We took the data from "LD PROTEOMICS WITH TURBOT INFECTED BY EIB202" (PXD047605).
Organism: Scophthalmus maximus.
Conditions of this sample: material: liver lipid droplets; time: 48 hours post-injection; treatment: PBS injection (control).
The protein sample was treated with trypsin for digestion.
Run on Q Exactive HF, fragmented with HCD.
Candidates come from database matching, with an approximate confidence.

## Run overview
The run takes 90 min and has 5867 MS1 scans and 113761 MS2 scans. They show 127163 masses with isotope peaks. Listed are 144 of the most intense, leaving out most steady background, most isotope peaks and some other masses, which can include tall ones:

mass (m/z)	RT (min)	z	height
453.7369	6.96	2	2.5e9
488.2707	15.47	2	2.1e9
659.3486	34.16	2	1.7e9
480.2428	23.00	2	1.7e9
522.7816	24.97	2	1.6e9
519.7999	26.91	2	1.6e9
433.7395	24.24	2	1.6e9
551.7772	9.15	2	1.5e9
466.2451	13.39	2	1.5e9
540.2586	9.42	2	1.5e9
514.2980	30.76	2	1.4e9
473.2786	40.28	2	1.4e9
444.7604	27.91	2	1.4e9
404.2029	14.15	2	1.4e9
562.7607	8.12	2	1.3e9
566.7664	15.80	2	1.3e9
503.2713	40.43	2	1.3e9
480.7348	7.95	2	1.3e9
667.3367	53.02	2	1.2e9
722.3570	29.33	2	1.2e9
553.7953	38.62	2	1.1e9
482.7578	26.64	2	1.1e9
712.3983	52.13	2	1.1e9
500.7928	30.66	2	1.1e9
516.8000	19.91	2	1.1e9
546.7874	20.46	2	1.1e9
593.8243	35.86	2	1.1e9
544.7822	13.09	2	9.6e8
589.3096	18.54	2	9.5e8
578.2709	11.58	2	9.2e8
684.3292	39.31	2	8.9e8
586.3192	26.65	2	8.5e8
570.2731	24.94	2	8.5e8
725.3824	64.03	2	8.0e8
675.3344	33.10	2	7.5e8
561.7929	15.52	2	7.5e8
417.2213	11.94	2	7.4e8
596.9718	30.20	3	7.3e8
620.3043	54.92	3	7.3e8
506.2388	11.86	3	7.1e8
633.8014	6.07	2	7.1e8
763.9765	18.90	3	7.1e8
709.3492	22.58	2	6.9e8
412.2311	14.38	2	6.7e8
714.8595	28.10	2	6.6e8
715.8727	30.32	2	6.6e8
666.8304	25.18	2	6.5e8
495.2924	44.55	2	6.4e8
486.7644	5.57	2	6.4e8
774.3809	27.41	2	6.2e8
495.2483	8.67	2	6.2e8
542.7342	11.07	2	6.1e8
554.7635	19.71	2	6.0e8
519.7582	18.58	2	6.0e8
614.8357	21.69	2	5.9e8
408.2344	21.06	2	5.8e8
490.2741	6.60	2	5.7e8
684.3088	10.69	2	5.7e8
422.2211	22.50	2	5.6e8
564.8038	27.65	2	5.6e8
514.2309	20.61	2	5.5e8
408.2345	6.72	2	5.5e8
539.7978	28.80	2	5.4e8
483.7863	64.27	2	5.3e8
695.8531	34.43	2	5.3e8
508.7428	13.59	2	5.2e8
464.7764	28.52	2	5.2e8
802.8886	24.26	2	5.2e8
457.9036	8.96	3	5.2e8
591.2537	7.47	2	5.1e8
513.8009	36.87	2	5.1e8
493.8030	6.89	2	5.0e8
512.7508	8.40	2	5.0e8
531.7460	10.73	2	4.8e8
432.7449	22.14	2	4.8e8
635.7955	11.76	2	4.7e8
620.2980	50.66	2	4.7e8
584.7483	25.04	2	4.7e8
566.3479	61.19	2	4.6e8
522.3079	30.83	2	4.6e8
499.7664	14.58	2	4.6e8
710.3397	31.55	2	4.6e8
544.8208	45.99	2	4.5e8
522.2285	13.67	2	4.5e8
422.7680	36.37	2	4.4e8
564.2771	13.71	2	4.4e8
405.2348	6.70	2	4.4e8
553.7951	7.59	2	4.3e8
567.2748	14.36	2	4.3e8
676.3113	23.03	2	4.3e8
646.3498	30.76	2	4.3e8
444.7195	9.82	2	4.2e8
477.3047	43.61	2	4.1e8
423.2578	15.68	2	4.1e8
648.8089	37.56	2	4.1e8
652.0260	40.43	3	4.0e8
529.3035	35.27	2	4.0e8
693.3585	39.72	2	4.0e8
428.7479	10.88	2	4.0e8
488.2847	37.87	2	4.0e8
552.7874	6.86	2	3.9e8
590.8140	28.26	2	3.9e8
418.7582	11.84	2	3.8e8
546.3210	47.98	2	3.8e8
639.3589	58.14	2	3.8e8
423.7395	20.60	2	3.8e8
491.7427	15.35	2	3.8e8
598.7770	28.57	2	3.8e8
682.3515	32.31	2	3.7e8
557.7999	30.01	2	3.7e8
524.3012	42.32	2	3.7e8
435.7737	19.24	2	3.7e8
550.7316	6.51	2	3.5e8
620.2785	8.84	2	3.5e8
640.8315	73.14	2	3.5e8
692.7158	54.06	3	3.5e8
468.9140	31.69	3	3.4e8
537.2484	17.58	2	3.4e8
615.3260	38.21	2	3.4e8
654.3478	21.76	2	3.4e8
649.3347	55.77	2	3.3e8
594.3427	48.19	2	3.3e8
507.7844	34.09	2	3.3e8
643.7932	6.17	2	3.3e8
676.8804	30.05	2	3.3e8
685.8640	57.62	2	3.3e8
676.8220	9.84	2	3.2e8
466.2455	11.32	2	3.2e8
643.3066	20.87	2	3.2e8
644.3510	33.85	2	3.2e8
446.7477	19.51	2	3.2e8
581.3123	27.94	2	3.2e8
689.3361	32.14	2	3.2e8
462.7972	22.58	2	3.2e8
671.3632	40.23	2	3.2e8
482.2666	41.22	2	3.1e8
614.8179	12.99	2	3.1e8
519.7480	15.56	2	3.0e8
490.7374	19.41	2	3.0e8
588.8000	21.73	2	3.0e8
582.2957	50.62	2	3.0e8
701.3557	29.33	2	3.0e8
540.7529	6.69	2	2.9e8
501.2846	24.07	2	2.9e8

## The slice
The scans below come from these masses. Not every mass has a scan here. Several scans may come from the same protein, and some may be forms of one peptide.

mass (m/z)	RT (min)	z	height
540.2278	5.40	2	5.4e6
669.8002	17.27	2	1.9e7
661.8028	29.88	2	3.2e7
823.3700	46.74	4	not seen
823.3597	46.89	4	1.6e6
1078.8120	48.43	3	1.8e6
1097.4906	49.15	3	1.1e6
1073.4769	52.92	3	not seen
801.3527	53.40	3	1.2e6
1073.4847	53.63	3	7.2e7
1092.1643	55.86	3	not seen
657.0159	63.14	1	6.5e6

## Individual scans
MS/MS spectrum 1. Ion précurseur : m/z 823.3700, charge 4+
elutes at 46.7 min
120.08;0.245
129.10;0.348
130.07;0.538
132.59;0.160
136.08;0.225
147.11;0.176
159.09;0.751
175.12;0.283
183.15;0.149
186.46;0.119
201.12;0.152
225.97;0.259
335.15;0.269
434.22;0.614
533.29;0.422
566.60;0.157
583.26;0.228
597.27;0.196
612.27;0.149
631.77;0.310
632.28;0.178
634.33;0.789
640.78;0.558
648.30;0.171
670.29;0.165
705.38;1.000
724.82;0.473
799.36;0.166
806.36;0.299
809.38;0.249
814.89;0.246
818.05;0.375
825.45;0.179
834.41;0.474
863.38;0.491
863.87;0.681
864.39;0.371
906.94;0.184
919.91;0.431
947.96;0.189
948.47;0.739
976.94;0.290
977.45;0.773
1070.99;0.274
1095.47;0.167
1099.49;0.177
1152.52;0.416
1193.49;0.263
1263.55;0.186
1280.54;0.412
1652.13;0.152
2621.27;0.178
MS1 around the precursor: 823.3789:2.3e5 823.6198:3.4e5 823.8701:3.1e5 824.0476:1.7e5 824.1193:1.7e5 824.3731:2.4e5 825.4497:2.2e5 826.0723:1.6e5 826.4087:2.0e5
ID: VEFH[+57.0215]HGDQWSPAYNLNWGM[+15.9949]NEATVVC[+57.0215]R
ID confidence: 20%
Competing matches: VEFHH[+57.0215]GDQWSPAYNLNWGM[+15.9949]NEATVVC[+57.0215]R [20%]; [+57.0215]-VEFHHGDQWSPAYNLNWGM[+15.9949]NEATVVC[+57.0215]R [15%]
The doubt is over which residue is modified.
From: Soluble scavenger receptor cysteine-rich domain-containing protein SSC5D (SMAX5B_008157, A0A2U9CTD0), if the peptide is right
Interpreted peaks under the best match: 120.08 imm(F) | 136.08 imm(Y) | 159.09 imm(W) | 175.12 y1 | 201.12 a2 | 335.15 y2 | 434.22 y3 | 533.29 y4 | 631.77 b10-H2O^2 | 634.33 y5 | 640.78 b10^2 | 705.38 y6 | 724.82 b12^2 | 806.36 b13^2 | 834.41 y7 | 863.38 b14^2 | 863.87 b14^2 iso1 | 919.91 b15^2 | 948.47 y8 | 976.94 b16^2 | 1095.47 y9 | 1152.52 y10 | 1193.49 b9 | 1280.54 b10

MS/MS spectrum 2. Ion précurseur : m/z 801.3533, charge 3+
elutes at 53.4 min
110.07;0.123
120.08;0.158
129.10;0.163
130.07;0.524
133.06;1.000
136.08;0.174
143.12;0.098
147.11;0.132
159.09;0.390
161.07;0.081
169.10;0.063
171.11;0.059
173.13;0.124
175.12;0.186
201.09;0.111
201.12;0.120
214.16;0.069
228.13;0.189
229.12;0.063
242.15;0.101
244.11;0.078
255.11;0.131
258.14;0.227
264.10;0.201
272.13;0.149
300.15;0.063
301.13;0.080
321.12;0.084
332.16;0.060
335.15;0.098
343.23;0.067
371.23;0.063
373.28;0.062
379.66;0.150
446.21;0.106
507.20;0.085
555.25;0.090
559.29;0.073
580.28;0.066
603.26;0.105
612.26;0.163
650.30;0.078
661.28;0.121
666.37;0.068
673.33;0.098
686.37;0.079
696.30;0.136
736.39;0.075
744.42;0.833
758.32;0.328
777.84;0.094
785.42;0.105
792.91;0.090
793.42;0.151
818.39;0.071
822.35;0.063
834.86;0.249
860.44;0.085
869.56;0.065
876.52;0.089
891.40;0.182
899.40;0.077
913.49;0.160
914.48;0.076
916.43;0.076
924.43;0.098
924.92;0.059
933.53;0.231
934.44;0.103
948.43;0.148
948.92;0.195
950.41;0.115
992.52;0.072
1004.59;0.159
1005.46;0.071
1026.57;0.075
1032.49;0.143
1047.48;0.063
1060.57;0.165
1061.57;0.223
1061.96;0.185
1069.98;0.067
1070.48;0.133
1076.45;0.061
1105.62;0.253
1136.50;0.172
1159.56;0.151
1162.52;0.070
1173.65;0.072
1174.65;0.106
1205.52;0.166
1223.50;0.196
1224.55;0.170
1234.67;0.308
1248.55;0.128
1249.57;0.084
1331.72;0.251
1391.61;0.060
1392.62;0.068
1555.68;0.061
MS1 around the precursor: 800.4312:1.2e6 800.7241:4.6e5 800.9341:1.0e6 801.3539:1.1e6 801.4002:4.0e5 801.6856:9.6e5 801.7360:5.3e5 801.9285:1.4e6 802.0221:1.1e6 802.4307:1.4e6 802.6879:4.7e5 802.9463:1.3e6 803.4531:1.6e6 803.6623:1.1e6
ID: VEFHHGDQWSPAYNLNWGMN
ID confidence: 99%
From: Soluble scavenger receptor cysteine-rich domain-containing protein SSC5D (SMAX5B_008157, A0A2U9CTD0)
Interpreted peaks: 110.07 imm(H) | 120.08 imm(F) | 133.06 y1 | 136.08 imm(Y) | 159.09 imm(W) | 201.12 a2 | 229.12 b2 | 264.10 y2 | 321.12 y3 | 446.21 int(PAYN) | 507.20 y4 | 559.29 int(PAYNL) | 603.26 b10-H2O^2 | 612.26 b10^2 | 650.30 b5 | 673.33 int(PAYNLN) | 696.30 b12^2 | 777.84 b13^2 | 822.35 b7 | 834.86 b14^2 | 891.40 b15^2 | 948.43 b16^2 | 948.92 b16^2 iso1 | 950.41 b8 | 1069.98 b18^2 | 1070.48 b18^2 iso1 | 1136.50 b9 | 1205.52 b10-H2O | 1223.50 b10 | 1248.55 y11-H2O | 1391.61 b12 | 1392.62 b12 iso1

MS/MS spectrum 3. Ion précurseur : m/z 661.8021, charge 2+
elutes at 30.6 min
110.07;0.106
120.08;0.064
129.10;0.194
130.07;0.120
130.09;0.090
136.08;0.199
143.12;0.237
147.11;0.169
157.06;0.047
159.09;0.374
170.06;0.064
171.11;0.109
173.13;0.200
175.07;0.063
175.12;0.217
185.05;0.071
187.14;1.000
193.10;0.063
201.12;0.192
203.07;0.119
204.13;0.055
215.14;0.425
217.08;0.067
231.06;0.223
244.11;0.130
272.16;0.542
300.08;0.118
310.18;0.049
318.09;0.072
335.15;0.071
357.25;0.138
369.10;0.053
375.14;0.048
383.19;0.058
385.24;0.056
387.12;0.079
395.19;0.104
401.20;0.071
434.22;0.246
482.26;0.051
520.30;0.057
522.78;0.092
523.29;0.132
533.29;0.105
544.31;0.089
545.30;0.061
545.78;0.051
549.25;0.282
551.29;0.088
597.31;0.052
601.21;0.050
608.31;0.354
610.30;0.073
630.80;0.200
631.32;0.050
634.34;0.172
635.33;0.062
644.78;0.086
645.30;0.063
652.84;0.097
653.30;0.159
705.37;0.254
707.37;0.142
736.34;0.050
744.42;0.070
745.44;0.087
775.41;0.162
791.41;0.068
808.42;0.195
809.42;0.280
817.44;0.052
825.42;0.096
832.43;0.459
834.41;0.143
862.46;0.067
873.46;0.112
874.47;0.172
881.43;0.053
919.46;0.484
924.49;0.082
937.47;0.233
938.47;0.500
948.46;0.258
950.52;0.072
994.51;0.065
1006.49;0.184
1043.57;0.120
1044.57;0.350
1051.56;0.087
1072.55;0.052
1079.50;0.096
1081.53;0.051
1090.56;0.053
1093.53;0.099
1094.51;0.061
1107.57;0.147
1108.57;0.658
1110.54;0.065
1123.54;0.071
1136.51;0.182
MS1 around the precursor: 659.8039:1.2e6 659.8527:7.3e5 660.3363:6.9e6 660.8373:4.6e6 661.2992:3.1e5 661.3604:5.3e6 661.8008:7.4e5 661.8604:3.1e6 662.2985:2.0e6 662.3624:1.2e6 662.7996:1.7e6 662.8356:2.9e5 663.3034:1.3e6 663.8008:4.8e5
ID: WGMNEATVVC[+57.0215]R
ID confidence: 99%
From: Soluble scavenger receptor cysteine-rich domain-containing protein SSC5D (SMAX5B_008157, A0A2U9CTD0)
Interpreted peaks: 159.09 imm(W) | 175.12 y1 | 244.11 b2 | 335.15 y2 | 375.14 b3 | 434.22 y3 | 533.29 y4 | 601.21 b5-NH3 | 634.34 y5 | 653.30 parent-NH3^2 | 705.37 y6 | 834.41 y7 | 948.46 y8 | 1079.50 y9 | 1136.51 y10

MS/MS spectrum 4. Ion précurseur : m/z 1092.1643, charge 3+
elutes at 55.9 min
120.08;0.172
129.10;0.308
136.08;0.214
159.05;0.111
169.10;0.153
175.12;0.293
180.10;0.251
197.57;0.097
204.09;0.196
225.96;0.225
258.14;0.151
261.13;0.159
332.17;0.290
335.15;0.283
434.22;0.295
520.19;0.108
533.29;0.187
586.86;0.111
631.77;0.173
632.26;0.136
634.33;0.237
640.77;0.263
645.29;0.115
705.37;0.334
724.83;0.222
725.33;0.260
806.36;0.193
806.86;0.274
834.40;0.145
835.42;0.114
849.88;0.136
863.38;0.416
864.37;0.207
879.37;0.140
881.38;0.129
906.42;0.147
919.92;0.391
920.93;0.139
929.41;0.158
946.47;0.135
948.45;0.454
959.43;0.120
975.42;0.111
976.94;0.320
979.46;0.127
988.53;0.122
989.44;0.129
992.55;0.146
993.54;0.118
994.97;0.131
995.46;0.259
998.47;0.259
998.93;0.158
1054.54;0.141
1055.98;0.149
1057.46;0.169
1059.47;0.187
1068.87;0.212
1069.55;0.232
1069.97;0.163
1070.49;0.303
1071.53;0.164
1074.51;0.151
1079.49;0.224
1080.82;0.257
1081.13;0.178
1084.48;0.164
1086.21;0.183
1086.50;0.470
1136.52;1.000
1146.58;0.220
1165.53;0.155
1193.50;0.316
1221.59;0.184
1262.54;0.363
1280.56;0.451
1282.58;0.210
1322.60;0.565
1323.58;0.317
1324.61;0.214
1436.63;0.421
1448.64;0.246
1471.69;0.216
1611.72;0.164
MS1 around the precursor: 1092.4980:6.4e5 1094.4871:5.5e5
ID: VEFH[+57.0215]HGDQWSPAYNLNWGMNEATVVC[+57.0215]R
ID confidence: 25%
Competing matches: VEFHH[+57.0215]GDQWSPAYNLNWGMNEATVVC[+57.0215]R [25%]; [+57.0215]-VEFHHGDQWSPAYNLNWGMNEATVVC[+57.0215]R [15%]
The doubt is over which residue is modified.
From: Soluble scavenger receptor cysteine-rich domain-containing protein SSC5D (SMAX5B_008157, A0A2U9CTD0), if the peptide is right
Interpreted peaks under the best match: 120.08 imm(F) | 136.08 imm(Y) | 169.10 int(PA) | 175.12 y1 | 335.15 y2 | 434.22 y3 | 533.29 y4 | 631.77 b10-H2O^2 | 632.26 b10-NH3^2 | 634.33 y5 | 640.77 b10^2 | 705.37 y6 | 724.83 b12^2 | 725.33 b12^2 iso1 | 806.36 b13^2 | 806.86 b13^2 iso1 | 834.40 y7 | 863.38 b14^2 | 879.37 b7 | 919.92 b15^2 | 948.45 y8 | 976.94 b16^2 | 989.44 b8-H2O | 1069.97 b17^2 | 1079.49 y9 | 1086.50 parent-NH3^3 | 1136.52 y10 | 1193.50 b9 | 1262.54 b10-H2O | 1280.56 b10 | 1322.60 y11 | 1436.63 y12 | 1448.64 b12 | 1611.72 b13

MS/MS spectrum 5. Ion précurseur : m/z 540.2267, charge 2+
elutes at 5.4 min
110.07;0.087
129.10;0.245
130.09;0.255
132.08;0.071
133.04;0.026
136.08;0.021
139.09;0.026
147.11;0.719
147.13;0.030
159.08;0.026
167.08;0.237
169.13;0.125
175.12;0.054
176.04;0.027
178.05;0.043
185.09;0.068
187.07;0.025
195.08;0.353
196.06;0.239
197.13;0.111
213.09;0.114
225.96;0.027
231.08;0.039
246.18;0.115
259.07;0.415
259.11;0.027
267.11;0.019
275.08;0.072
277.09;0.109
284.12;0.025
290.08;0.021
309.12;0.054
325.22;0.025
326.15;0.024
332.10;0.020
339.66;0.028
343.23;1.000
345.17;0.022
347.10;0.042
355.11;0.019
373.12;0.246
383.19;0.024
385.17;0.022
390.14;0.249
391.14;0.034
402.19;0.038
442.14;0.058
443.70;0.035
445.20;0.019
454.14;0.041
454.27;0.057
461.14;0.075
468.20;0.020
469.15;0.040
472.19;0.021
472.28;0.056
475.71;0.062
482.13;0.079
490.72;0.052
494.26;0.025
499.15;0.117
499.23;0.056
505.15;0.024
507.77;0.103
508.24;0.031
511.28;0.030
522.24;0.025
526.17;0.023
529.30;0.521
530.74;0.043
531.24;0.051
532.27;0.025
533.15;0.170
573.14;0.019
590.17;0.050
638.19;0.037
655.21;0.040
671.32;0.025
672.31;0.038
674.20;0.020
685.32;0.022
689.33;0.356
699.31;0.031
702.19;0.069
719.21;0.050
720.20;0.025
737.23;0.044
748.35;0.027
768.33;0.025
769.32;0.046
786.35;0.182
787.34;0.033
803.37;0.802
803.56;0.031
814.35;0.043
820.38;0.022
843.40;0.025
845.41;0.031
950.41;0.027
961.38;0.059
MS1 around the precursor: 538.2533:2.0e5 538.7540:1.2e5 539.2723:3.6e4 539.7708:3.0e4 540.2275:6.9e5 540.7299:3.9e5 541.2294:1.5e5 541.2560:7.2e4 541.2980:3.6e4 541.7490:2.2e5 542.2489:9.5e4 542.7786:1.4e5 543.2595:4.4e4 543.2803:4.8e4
ID: EM[+15.9949]NC[+57.0215]GEPVK
ID confidence: 99%
From: Soluble scavenger receptor cysteine-rich domain-containing protein SSC5D (SMAX5B_008157, A0A2U9CTD0)
Interpreted peaks: 129.10 y1-H2O | 130.09 y1-NH3 | 133.04 imm(C(cam)) | 147.11 y1 | 159.08 int(GE-CO) | 169.13 int(PV-CO) | 187.07 int(GE) | 197.13 int(PV) | 213.09 b2-CH4SO | 246.18 y2 | 259.07 b2-H2O | 275.08 int(NC[+57.0215]) | 277.09 b2 | 284.12 int(GEP) | 325.22 y3-H2O | 332.10 int(NC[+57.0215]G) | 343.23 y3 | 345.17 y6^2 | 347.10 int(C[+57.0215]GE) | 373.12 b3-H2O | 402.19 y7^2 | 454.27 y4-H2O | 461.14 int(NC[+57.0215]GE) | 472.28 y4 | 475.71 y8^2 | 511.28 y5-H2O | 529.30 y5 | 533.15 b4-H2O | 590.17 b5-H2O | 671.32 y6-H2O | 672.31 y6-NH3 | 689.33 y6 | 719.21 b6-H2O | 737.23 b6 | 786.35 y7-NH3 | 803.37 y7 | 950.41 y8

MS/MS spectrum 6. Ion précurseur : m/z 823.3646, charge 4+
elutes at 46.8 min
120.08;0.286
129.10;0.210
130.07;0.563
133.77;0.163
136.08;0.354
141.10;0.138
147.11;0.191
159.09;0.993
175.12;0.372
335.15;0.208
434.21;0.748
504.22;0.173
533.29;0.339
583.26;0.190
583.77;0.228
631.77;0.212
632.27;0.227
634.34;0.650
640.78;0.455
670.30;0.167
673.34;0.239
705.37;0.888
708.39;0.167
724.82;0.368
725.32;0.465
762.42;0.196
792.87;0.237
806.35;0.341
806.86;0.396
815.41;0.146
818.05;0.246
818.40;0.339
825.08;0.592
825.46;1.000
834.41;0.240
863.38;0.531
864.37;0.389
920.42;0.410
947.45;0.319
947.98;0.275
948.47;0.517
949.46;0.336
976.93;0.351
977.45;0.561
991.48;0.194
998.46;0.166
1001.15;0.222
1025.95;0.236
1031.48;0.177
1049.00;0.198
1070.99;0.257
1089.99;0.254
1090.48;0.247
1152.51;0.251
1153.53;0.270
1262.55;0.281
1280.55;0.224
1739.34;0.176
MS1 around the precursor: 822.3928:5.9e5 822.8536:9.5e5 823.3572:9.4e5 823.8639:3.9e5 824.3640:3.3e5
ID: VEFH[+57.0215]HGDQWSPAYNLNWGM[+15.9949]NEATVVC[+57.0215]R
ID confidence: 20%
Competing matches: VEFHH[+57.0215]GDQWSPAYNLNWGM[+15.9949]NEATVVC[+57.0215]R [20%]; [+57.0215]-VEFHHGDQWSPAYNLNWGM[+15.9949]NEATVVC[+57.0215]R [20%]
The doubt is over which residue is modified.
From: Soluble scavenger receptor cysteine-rich domain-containing protein SSC5D (SMAX5B_008157, A0A2U9CTD0), if the peptide is right
Interpreted peaks under the best match: 120.08 imm(F) | 136.08 imm(Y) | 159.09 imm(W) | 175.12 y1 | 335.15 y2 | 434.21 y3 | 504.22 b8^2 | 533.29 y4 | 631.77 b10-H2O^2 | 632.27 b10-NH3^2 | 634.34 y5 | 640.78 b10^2 | 705.37 y6 | 724.82 b12^2 | 725.32 b12^2 iso1 | 806.35 b13^2 | 806.86 b13^2 iso1 | 834.41 y7 | 863.38 b14^2 | 948.47 y8 | 976.93 b16^2 | 1089.99 b18-NH3^2 | 1152.51 y10 | 1262.55 b10-H2O | 1280.55 b10

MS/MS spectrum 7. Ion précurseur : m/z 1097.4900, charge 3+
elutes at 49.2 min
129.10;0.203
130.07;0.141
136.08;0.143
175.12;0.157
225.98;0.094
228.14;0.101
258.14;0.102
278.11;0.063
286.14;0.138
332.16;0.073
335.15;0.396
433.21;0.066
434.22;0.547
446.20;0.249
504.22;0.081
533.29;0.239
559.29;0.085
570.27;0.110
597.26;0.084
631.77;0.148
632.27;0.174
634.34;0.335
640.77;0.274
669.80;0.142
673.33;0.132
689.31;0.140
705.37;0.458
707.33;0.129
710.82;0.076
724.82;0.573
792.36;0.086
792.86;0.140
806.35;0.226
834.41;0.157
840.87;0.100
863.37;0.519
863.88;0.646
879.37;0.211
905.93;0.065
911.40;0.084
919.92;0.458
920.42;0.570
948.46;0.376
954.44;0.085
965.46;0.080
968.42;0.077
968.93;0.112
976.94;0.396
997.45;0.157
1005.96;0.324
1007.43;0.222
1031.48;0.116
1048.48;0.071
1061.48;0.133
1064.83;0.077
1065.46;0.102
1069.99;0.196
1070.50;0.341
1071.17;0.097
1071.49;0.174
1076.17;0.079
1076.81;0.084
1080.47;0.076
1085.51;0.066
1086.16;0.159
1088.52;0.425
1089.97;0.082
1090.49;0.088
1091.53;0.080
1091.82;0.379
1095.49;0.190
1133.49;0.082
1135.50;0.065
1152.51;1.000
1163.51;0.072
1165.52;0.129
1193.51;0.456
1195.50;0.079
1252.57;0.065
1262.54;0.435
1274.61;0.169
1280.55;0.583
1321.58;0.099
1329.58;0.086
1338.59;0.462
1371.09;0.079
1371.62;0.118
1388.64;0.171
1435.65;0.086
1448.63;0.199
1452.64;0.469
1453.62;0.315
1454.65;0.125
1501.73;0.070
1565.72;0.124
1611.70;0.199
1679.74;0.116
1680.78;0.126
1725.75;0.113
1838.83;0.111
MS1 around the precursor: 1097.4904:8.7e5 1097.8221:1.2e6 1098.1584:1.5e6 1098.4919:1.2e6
Compared with scan 3, the neutral mass is about 1967.86 Da heavier. Shared peaks include scan 3's y1, y2, y3, y4, y5, y6, y7 and y8.
ID: [+57.0215]-VEFHHGDQWSPAYNLNWGM[+15.9949]NEATVVC[+57.0215]R
ID confidence: 65%
Competing matches: VE[+57.0215]FHHGDQWSPAYNLNWGM[+15.9949]NEATVVC[+57.0215]R [5%]
The doubt is over which residue is modified.
From: Soluble scavenger receptor cysteine-rich domain-containing protein SSC5D (SMAX5B_008157, A0A2U9CTD0), if the peptide is right
Interpreted peaks under the best match: 129.10 a1 | 136.08 imm(Y) | 175.12 y1 | 228.14 int(NL) | 258.14 a2 | 278.11 int(YN) | 286.14 b2 | 332.16 int(PAY) | 335.15 y2 | 433.21 b3 | 434.22 y3 | 446.20 int(PAYN) | 504.22 b8^2 | 533.29 y4 | 559.29 int(PAYNL) | 570.27 b4 | 597.26 b9^2 | 631.77 b10-H2O^2 | 632.27 b10-NH3^2 | 634.34 y5 | 640.77 b10^2 | 669.80 y11^2 | 673.33 int(PAYNLN) | 689.31 b11^2 | 705.37 y6 | 707.33 b5 | 724.82 b12^2 | 806.35 b13^2 | 834.41 y7 | 863.37 b14^2 | 863.88 b14^2 iso1 | 879.37 b7 | 911.40 b15-NH3^2 | 919.92 b15^2 | 920.42 b15^2 iso1 | 948.46 y8 | 968.42 b16-NH3^2 | 968.93 b16-NH3^2 iso1 | 976.94 b16^2 | 997.45 y17-NH3^2 | 1005.96 y17^2 | 1007.43 b8 | 1061.48 b17-NH3^2 | 1069.99 b17^2 | 1088.52 y10-CH4SO | 1089.97 b18-NH3^2 | 1091.82 parent-NH3^3 | 1095.49 y9 | 1133.49 y19-H2O^2 | 1135.50 y10-NH3 | 1152.51 y10 | 1163.51 b19-NH3^2 | 1165.52 a9 | 1193.51 b9 | 1262.54 b10-H2O | 1280.55 b10 | 1321.58 y11-NH3 | 1338.59 y11 | 1371.09 b23-NH3^2 | 1388.64 y12-CH4SO | 1448.63 b12 | 1452.64 y12 | 1501.73 y13-CH4SO | 1565.72 y13 | 1611.70 b13 | 1679.74 y14 | 1725.75 b14 | 1838.83 b15

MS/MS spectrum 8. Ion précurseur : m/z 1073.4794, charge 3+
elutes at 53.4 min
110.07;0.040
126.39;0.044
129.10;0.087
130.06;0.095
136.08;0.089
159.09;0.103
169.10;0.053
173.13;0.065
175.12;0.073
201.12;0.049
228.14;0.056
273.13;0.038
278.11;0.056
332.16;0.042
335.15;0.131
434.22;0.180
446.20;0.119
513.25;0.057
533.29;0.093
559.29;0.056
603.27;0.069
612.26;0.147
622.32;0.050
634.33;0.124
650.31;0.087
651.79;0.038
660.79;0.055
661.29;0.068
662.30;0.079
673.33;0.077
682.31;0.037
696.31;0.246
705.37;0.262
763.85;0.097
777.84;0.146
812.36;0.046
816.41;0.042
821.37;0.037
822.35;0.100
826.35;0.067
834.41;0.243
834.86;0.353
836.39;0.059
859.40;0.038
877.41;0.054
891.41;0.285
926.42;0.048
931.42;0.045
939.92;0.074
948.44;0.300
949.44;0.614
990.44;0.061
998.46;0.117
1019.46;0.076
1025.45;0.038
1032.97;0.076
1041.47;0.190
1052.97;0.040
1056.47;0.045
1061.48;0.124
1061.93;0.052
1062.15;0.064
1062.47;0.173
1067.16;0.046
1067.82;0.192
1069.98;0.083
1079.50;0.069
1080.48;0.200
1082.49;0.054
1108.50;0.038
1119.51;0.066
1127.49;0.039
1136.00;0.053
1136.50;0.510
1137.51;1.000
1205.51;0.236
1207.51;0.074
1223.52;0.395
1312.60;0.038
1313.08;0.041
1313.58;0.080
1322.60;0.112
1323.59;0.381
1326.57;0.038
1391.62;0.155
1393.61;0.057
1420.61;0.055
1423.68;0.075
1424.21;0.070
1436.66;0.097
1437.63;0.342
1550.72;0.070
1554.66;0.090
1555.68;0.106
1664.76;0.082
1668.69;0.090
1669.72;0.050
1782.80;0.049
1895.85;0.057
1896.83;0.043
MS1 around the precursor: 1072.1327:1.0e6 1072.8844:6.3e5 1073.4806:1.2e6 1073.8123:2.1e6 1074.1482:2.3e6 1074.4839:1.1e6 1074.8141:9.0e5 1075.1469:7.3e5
Compared with scan 2, the neutral mass is about 816.38 Da heavier. Recurring here: that scan's b10^2, b12, b12^2, b13^2, b14^2, b15^2, b16^2 and b18^2. Moved by the same mass: scan 2's y1 to 949.44 (y8 here), y2 to 1080.48 (y9 here), y3 to 1137.51 (y10 here), y4 to 1323.59 (y11 here).
ID: VEFHHGDQWSPAYNLNWGMN[+0.9840]EATVVC[+57.0215]R
ID confidence: 99%
From: Soluble scavenger receptor cysteine-rich domain-containing protein SSC5D (SMAX5B_008157, A0A2U9CTD0)
Interpreted peaks: 110.07 imm(H) | 136.08 imm(Y) | 159.09 imm(W) | 169.10 int(PA) | 175.12 y1 | 201.12 a2 | 228.14 int(NL) | 278.11 int(YN) | 332.16 int(PAY) | 335.15 y2 | 434.22 y3 | 446.20 int(PAYN) | 513.25 b4 | 533.29 y4 | 559.29 int(PAYNL) | 603.27 b10-H2O^2 | 612.26 b10^2 | 634.33 y5 | 650.31 b5 | 651.79 b11-H2O^2 | 660.79 b11^2 | 661.29 b11^2 iso1 | 662.30 y11^2 | 673.33 int(PAYNLN) | 696.31 b12^2 | 705.37 y6 | 777.84 b13^2 | 816.41 y7-H2O | 822.35 b7 | 826.35 b14-NH3^2 | 834.41 y7 | 834.86 b14^2 | 891.41 b15^2 | 931.42 y8-H2O | 939.92 b16-NH3^2 | 948.44 b16^2 | 949.44 y8 | 998.46 y17^2 | 1032.97 b17-NH3^2 | 1041.47 b17^2 | 1061.48 b18-NH3^2 | 1062.47 y9-H2O | 1067.82 parent-NH3^3 | 1069.98 b18^2 | 1080.48 y9 | 1108.50 a9 | 1119.51 y10-H2O | 1136.50 b9 | 1137.51 y10 | 1205.51 b10-H2O | 1223.52 b10 | 1323.59 y11 | 1391.62 b12 | 1420.61 y12-NH3 | 1437.63 y12 | 1550.72 y13 | 1554.66 b13 | 1555.68 b13 iso1 | 1664.76 y14 | 1668.69 b14 | 1895.85 b16

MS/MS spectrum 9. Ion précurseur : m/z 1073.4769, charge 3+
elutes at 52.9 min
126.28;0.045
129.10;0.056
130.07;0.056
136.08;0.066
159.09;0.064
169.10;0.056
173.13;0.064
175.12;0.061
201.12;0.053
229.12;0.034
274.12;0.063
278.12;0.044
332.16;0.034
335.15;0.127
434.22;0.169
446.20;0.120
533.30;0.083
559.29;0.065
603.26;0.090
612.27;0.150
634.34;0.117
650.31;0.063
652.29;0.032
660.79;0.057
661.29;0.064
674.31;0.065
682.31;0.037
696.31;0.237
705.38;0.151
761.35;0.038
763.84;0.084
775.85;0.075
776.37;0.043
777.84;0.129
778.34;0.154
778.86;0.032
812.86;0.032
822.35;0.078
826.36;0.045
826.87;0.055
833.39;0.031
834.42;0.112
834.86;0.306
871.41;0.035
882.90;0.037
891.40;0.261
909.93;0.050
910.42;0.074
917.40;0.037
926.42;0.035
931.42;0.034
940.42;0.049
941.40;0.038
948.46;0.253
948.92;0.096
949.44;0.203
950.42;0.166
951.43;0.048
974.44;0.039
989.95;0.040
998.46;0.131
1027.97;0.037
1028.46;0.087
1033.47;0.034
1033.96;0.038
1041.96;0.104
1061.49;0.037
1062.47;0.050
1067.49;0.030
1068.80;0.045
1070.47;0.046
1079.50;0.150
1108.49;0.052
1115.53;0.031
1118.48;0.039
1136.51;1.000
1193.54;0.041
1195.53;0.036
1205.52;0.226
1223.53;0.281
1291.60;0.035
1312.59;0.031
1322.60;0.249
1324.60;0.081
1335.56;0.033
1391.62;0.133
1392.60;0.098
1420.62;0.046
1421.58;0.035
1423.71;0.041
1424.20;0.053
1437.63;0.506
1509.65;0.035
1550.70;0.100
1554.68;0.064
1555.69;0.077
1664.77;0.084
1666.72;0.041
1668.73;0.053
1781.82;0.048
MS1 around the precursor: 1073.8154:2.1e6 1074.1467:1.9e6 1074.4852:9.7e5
Same precursor as scan 8 and at about the same time. A modification may sit on another residue here, which would move the fragments between the two sites. Recurring here: that scan's y3, y5, y6, y7, y12, y13, y14 and y17^2.
ID: VEFHHGDQWSPAYNLN[+0.9840]WGMNEATVVC[+57.0215]R
ID confidence: 99%
From: Soluble scavenger receptor cysteine-rich domain-containing protein SSC5D (SMAX5B_008157, A0A2U9CTD0)
Interpreted peaks: 136.08 imm(Y) | 159.09 imm(W) | 169.10 int(PA) | 175.12 y1 | 201.12 a2 | 229.12 b2 | 274.12 int(WS) | 278.12 int(YN) | 332.16 int(PAY) | 335.15 y2 | 434.22 y3 | 446.20 int(PAYN) | 559.29 int(PAYNL) | 603.26 b10-H2O^2 | 612.27 b10^2 | 634.34 y5 | 650.31 b5 | 652.29 b11-NH3^2 | 660.79 b11^2 | 661.29 b11^2 iso1 | 674.31 int(PAYNLN[+0.9840]) | 696.31 b12^2 | 705.38 y6 | 775.85 y13^2 | 777.84 b13^2 | 778.34 b13^2 iso1 | 822.35 b7 | 826.36 b14-NH3^2 | 826.87 b14-NH3^2 iso1 | 834.42 y7 | 834.86 b14^2 | 882.90 b15-NH3^2 | 891.40 b15^2 | 931.42 y8-NH3 | 940.42 b16-NH3^2 | 948.46 y8 | 948.92 b16^2 | 950.42 b8 | 989.95 y17-NH3^2 | 998.46 y17^2 | 1033.47 y18-NH3^2 | 1041.96 b17^2 | 1061.49 y9-H2O | 1062.47 y9-NH3 | 1067.49 parent-H2O^3 | 1070.47 b18^2 | 1079.50 y9 | 1108.49 a9 | 1118.48 b9-H2O | 1136.51 b9 | 1195.53 a10 | 1205.52 b10-H2O | 1223.53 b10 | 1322.60 y11 | 1391.62 b12 | 1420.62 y12-NH3 | 1437.63 y12 | 1550.70 y13 | 1554.68 b13 | 1555.69 b13 iso1 | 1664.77 y14 | 1668.73 b14 | 1781.82 b15

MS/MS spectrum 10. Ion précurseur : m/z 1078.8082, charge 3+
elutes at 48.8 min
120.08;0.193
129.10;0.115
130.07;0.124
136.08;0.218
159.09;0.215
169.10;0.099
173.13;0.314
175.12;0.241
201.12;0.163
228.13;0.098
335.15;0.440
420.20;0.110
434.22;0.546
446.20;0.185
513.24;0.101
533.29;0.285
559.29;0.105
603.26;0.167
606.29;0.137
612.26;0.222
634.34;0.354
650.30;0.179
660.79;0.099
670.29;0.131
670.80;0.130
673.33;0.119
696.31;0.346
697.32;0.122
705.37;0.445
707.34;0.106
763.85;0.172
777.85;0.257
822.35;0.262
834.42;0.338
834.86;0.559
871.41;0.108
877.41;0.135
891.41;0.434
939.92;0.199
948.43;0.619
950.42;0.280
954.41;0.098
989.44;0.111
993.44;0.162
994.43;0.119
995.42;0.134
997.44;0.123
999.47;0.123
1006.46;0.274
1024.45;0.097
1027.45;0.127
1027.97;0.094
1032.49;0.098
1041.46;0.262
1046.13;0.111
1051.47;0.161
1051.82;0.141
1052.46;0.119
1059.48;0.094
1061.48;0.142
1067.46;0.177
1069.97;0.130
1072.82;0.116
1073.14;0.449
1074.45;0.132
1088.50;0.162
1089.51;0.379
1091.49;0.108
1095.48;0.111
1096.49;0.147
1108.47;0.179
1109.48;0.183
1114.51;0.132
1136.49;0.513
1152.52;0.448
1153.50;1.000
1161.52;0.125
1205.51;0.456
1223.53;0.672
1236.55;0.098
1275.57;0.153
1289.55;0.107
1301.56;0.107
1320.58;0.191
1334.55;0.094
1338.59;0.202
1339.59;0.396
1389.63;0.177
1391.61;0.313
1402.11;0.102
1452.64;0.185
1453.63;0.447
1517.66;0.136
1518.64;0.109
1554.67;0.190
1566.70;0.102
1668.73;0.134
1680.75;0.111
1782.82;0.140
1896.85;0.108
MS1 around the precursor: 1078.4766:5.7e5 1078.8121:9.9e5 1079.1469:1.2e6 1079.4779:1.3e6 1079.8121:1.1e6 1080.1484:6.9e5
Relative to scan 8, this peptide measures about 15.99 Da heavier. The peaks in common include scan 8's b18^2, y1, y2, y3, y4, y5, y6 and y7. Moved by the same mass, divided by the ion's charge: that scan's y9 to 1096.49, y10 to 1153.50, y11 to 1339.59, y11^2 to 670.29, y12 to 1453.63.
ID: VEFHHGDQWSPAYNLNWGM[+15.9949]N[+0.9840]EATVVC[+57.0215]R
ID confidence: 98%
From: Soluble scavenger receptor cysteine-rich domain-containing protein SSC5D (SMAX5B_008157, A0A2U9CTD0)
Interpreted peaks: 120.08 imm(F) | 136.08 imm(Y) | 159.09 imm(W) | 169.10 int(PA) | 175.12 y1 | 201.12 a2 | 228.13 int(NL) | 335.15 y2 | 434.22 y3 | 446.20 int(PAYN) | 513.24 b4 | 533.29 y4 | 559.29 int(PAYNL) | 603.26 b10-H2O^2 | 612.26 b10^2 | 634.34 y5 | 650.30 b5 | 660.79 b11^2 | 670.29 y11^2 | 673.33 int(PAYNLN) | 696.31 b12^2 | 705.37 y6 | 707.34 b6 | 777.85 b13^2 | 822.35 b7 | 834.42 y7 | 834.86 b14^2 | 891.41 b15^2 | 939.92 b16-NH3^2 | 948.43 b16^2 | 950.42 b8 | 997.44 y17-H2O^2 | 1006.46 y17^2 | 1041.46 b17^2 | 1061.48 b18-NH3^2 | 1069.97 b18^2 | 1072.82 parent-H2O^3 | 1073.14 parent-NH3^3 | 1089.51 y10-CH4SO | 1096.49 y9 | 1136.49 b9 | 1153.50 y10 | 1205.51 b10-H2O | 1223.53 b10 | 1275.57 y11-CH4SO | 1320.58 b11 | 1339.59 y11 | 1389.63 y12-CH4SO | 1391.61 b12 | 1453.63 y12 | 1554.67 b13 | 1566.70 y13 | 1668.73 b14 | 1680.75 y14 | 1896.85 y16-H2O

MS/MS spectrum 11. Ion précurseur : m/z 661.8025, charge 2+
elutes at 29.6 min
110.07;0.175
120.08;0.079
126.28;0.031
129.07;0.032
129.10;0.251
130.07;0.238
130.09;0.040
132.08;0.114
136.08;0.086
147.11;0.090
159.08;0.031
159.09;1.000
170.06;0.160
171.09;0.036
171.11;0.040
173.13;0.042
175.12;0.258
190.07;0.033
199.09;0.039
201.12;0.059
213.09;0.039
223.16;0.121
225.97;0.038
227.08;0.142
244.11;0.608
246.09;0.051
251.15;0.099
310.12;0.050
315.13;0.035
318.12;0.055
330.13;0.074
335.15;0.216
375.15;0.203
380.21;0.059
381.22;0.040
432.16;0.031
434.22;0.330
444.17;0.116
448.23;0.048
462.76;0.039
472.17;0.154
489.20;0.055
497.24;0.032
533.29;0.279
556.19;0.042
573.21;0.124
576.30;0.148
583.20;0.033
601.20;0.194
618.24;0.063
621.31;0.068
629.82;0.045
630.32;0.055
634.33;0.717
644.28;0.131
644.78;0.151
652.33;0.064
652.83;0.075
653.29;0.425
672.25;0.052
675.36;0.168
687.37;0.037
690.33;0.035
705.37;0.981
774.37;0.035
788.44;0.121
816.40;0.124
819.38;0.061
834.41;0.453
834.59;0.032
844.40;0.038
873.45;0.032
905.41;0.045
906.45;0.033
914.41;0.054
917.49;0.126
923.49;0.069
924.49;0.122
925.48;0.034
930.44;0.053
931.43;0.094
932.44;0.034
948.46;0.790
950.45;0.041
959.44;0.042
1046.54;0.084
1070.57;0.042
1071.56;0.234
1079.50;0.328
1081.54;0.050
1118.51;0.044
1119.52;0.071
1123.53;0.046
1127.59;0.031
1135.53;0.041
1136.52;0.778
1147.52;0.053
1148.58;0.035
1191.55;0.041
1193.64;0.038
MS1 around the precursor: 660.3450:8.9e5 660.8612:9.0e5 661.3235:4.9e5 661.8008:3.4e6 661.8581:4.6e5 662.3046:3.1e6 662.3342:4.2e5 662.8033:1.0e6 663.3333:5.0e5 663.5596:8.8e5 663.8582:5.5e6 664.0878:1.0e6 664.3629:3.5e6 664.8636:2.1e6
Same precursor as scan 3. The peaks in common include that scan's y3, y4, y5, y6, y7, y8, y9 and y10.
ID: WGMNEATVVC[+57.0215]R
ID confidence: 99%
From: Soluble scavenger receptor cysteine-rich domain-containing protein SSC5D (SMAX5B_008157, A0A2U9CTD0)
Interpreted peaks: 159.09 imm(W) | 173.13 int(TV-CO) | 175.12 y1 | 201.12 int(TV) | 244.11 b2 | 246.09 int(MN) | 315.13 int(NEA) | 318.12 y2-NH3 | 335.15 y2 | 375.15 b3 | 432.16 int(GMNE) | 434.22 y3 | 472.17 b4-NH3 | 489.20 b4 | 533.29 y4 | 601.20 b5-NH3 | 618.24 b5 | 634.33 y5 | 653.29 parent-NH3^2 | 672.25 b6-NH3 | 705.37 y6 | 816.40 y7-H2O | 834.41 y7 | 930.44 y8-H2O | 931.43 y8-NH3 | 948.46 y8 | 1079.50 y9 | 1118.51 y10-H2O | 1136.52 y10

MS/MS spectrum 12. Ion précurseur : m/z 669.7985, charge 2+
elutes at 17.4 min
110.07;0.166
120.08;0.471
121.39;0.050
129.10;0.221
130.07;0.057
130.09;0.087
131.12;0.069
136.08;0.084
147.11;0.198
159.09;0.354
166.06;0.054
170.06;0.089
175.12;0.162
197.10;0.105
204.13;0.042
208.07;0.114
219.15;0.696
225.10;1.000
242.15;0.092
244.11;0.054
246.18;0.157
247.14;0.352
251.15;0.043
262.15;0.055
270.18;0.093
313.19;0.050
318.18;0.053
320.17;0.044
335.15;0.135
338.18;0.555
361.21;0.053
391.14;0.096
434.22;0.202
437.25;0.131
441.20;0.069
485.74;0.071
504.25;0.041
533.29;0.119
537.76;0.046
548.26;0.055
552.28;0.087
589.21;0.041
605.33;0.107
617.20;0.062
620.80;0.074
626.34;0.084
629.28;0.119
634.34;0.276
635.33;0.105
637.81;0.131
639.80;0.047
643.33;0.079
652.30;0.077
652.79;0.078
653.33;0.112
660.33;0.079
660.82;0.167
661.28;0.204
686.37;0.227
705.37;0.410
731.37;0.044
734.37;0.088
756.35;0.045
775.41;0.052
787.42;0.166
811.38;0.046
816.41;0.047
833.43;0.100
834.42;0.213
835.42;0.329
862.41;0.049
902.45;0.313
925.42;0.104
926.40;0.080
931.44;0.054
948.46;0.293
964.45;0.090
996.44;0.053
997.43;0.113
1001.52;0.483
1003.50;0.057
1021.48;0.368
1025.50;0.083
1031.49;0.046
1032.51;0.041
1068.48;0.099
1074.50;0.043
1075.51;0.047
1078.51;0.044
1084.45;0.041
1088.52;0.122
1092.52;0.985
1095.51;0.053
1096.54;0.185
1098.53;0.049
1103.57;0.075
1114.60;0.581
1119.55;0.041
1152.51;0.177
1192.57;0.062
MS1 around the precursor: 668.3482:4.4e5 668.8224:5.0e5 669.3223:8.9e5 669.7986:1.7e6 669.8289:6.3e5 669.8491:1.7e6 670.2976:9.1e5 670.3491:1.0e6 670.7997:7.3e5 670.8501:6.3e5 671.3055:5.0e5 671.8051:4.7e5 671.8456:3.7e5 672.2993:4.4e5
Compared with scan 11, the neutral mass is about 15.99 Da heavier. Recurring here: that scan's y1, y2, y3, y4, y5, y6, y7 and y8. Moved by the same mass: scan 11's b3 to 391.14, y9 to 1095.51, y10 to 1152.51.
ID: WGM[+15.9949]NEATVVC[+57.0215]R
ID confidence: 99%
From: Soluble scavenger receptor cysteine-rich domain-containing protein SSC5D (SMAX5B_008157, A0A2U9CTD0)
Interpreted peaks: 159.09 imm(W) | 175.12 y1 | 244.11 b2 | 335.15 y2 | 391.14 b3 | 434.22 y3 | 533.29 y4 | 548.26 y9^2 | 617.20 b5-NH3 | 634.34 y5 | 661.28 parent-NH3^2 | 705.37 y6 | 816.41 y7-H2O | 834.42 y7 | 931.44 y8-NH3 | 948.46 y8 | 1031.49 y9-CH4SO | 1088.52 y10-CH4SO | 1095.51 y9 | 1152.51 y10

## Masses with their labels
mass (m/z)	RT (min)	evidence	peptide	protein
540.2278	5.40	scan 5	EM[+15.9949]NC[+57.0215]GEPVK	Soluble scavenger receptor cysteine-rich domain-containing protein SSC5D (A0A2U9CTD0)
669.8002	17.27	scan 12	WGM[+15.9949]NEATVVC[+57.0215]R	Soluble scavenger receptor cysteine-rich domain-containing protein SSC5D (A0A2U9CTD0)
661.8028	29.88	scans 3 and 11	WGMNEATVVC[+57.0215]R	Soluble scavenger receptor cysteine-rich domain-containing protein SSC5D (A0A2U9CTD0)
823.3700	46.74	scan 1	VEFH[+57.0215]HGDQWSPAYNLNWGM[+15.9949]NEATVVC[+57.0215]R (only a guess)	Soluble scavenger receptor cysteine-rich domain-containing protein SSC5D (A0A2U9CTD0), if the peptide is right
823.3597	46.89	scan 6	VEFH[+57.0215]HGDQWSPAYNLNWGM[+15.9949]NEATVVC[+57.0215]R (only a guess)	Soluble scavenger receptor cysteine-rich domain-containing protein SSC5D (A0A2U9CTD0), if the peptide is right
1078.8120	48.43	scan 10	VEFHHGDQWSPAYNLNWGM[+15.9949]N[+0.9840]EATVVC[+57.0215]R	Soluble scavenger receptor cysteine-rich domain-containing protein SSC5D (A0A2U9CTD0)
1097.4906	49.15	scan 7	[+57.0215]-VEFHHGDQWSPAYNLNWGM[+15.9949]NEATVVC[+57.0215]R (uncertain)	Soluble scavenger receptor cysteine-rich domain-containing protein SSC5D (A0A2U9CTD0), if the peptide is right
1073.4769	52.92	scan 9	VEFHHGDQWSPAYNLN[+0.9840]WGMNEATVVC[+57.0215]R	Soluble scavenger receptor cysteine-rich domain-containing protein SSC5D (A0A2U9CTD0)
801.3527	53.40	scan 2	VEFHHGDQWSPAYNLNWGMN	Soluble scavenger receptor cysteine-rich domain-containing protein SSC5D (A0A2U9CTD0)
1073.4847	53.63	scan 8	VEFHHGDQWSPAYNLNWGMN[+0.9840]EATVVC[+57.0215]R	Soluble scavenger receptor cysteine-rich domain-containing protein SSC5D (A0A2U9CTD0)
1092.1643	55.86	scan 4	VEFH[+57.0215]HGDQWSPAYNLNWGMNEATVVC[+57.0215]R (only a guess)	Soluble scavenger receptor cysteine-rich domain-containing protein SSC5D (A0A2U9CTD0), if the peptide is right
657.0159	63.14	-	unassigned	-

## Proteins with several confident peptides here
- Scans 2, 3, 5, 8, 9, 10, 11 and 12: 4 peptides of Soluble scavenger receptor cysteine-rich domain-containing protein SSC5D (SMAX5B_008157, A0A2U9CTD0). These scans cover residues 777-812 of its 1497 residues. Scans 1, 4, 6 and 7 may belong here too.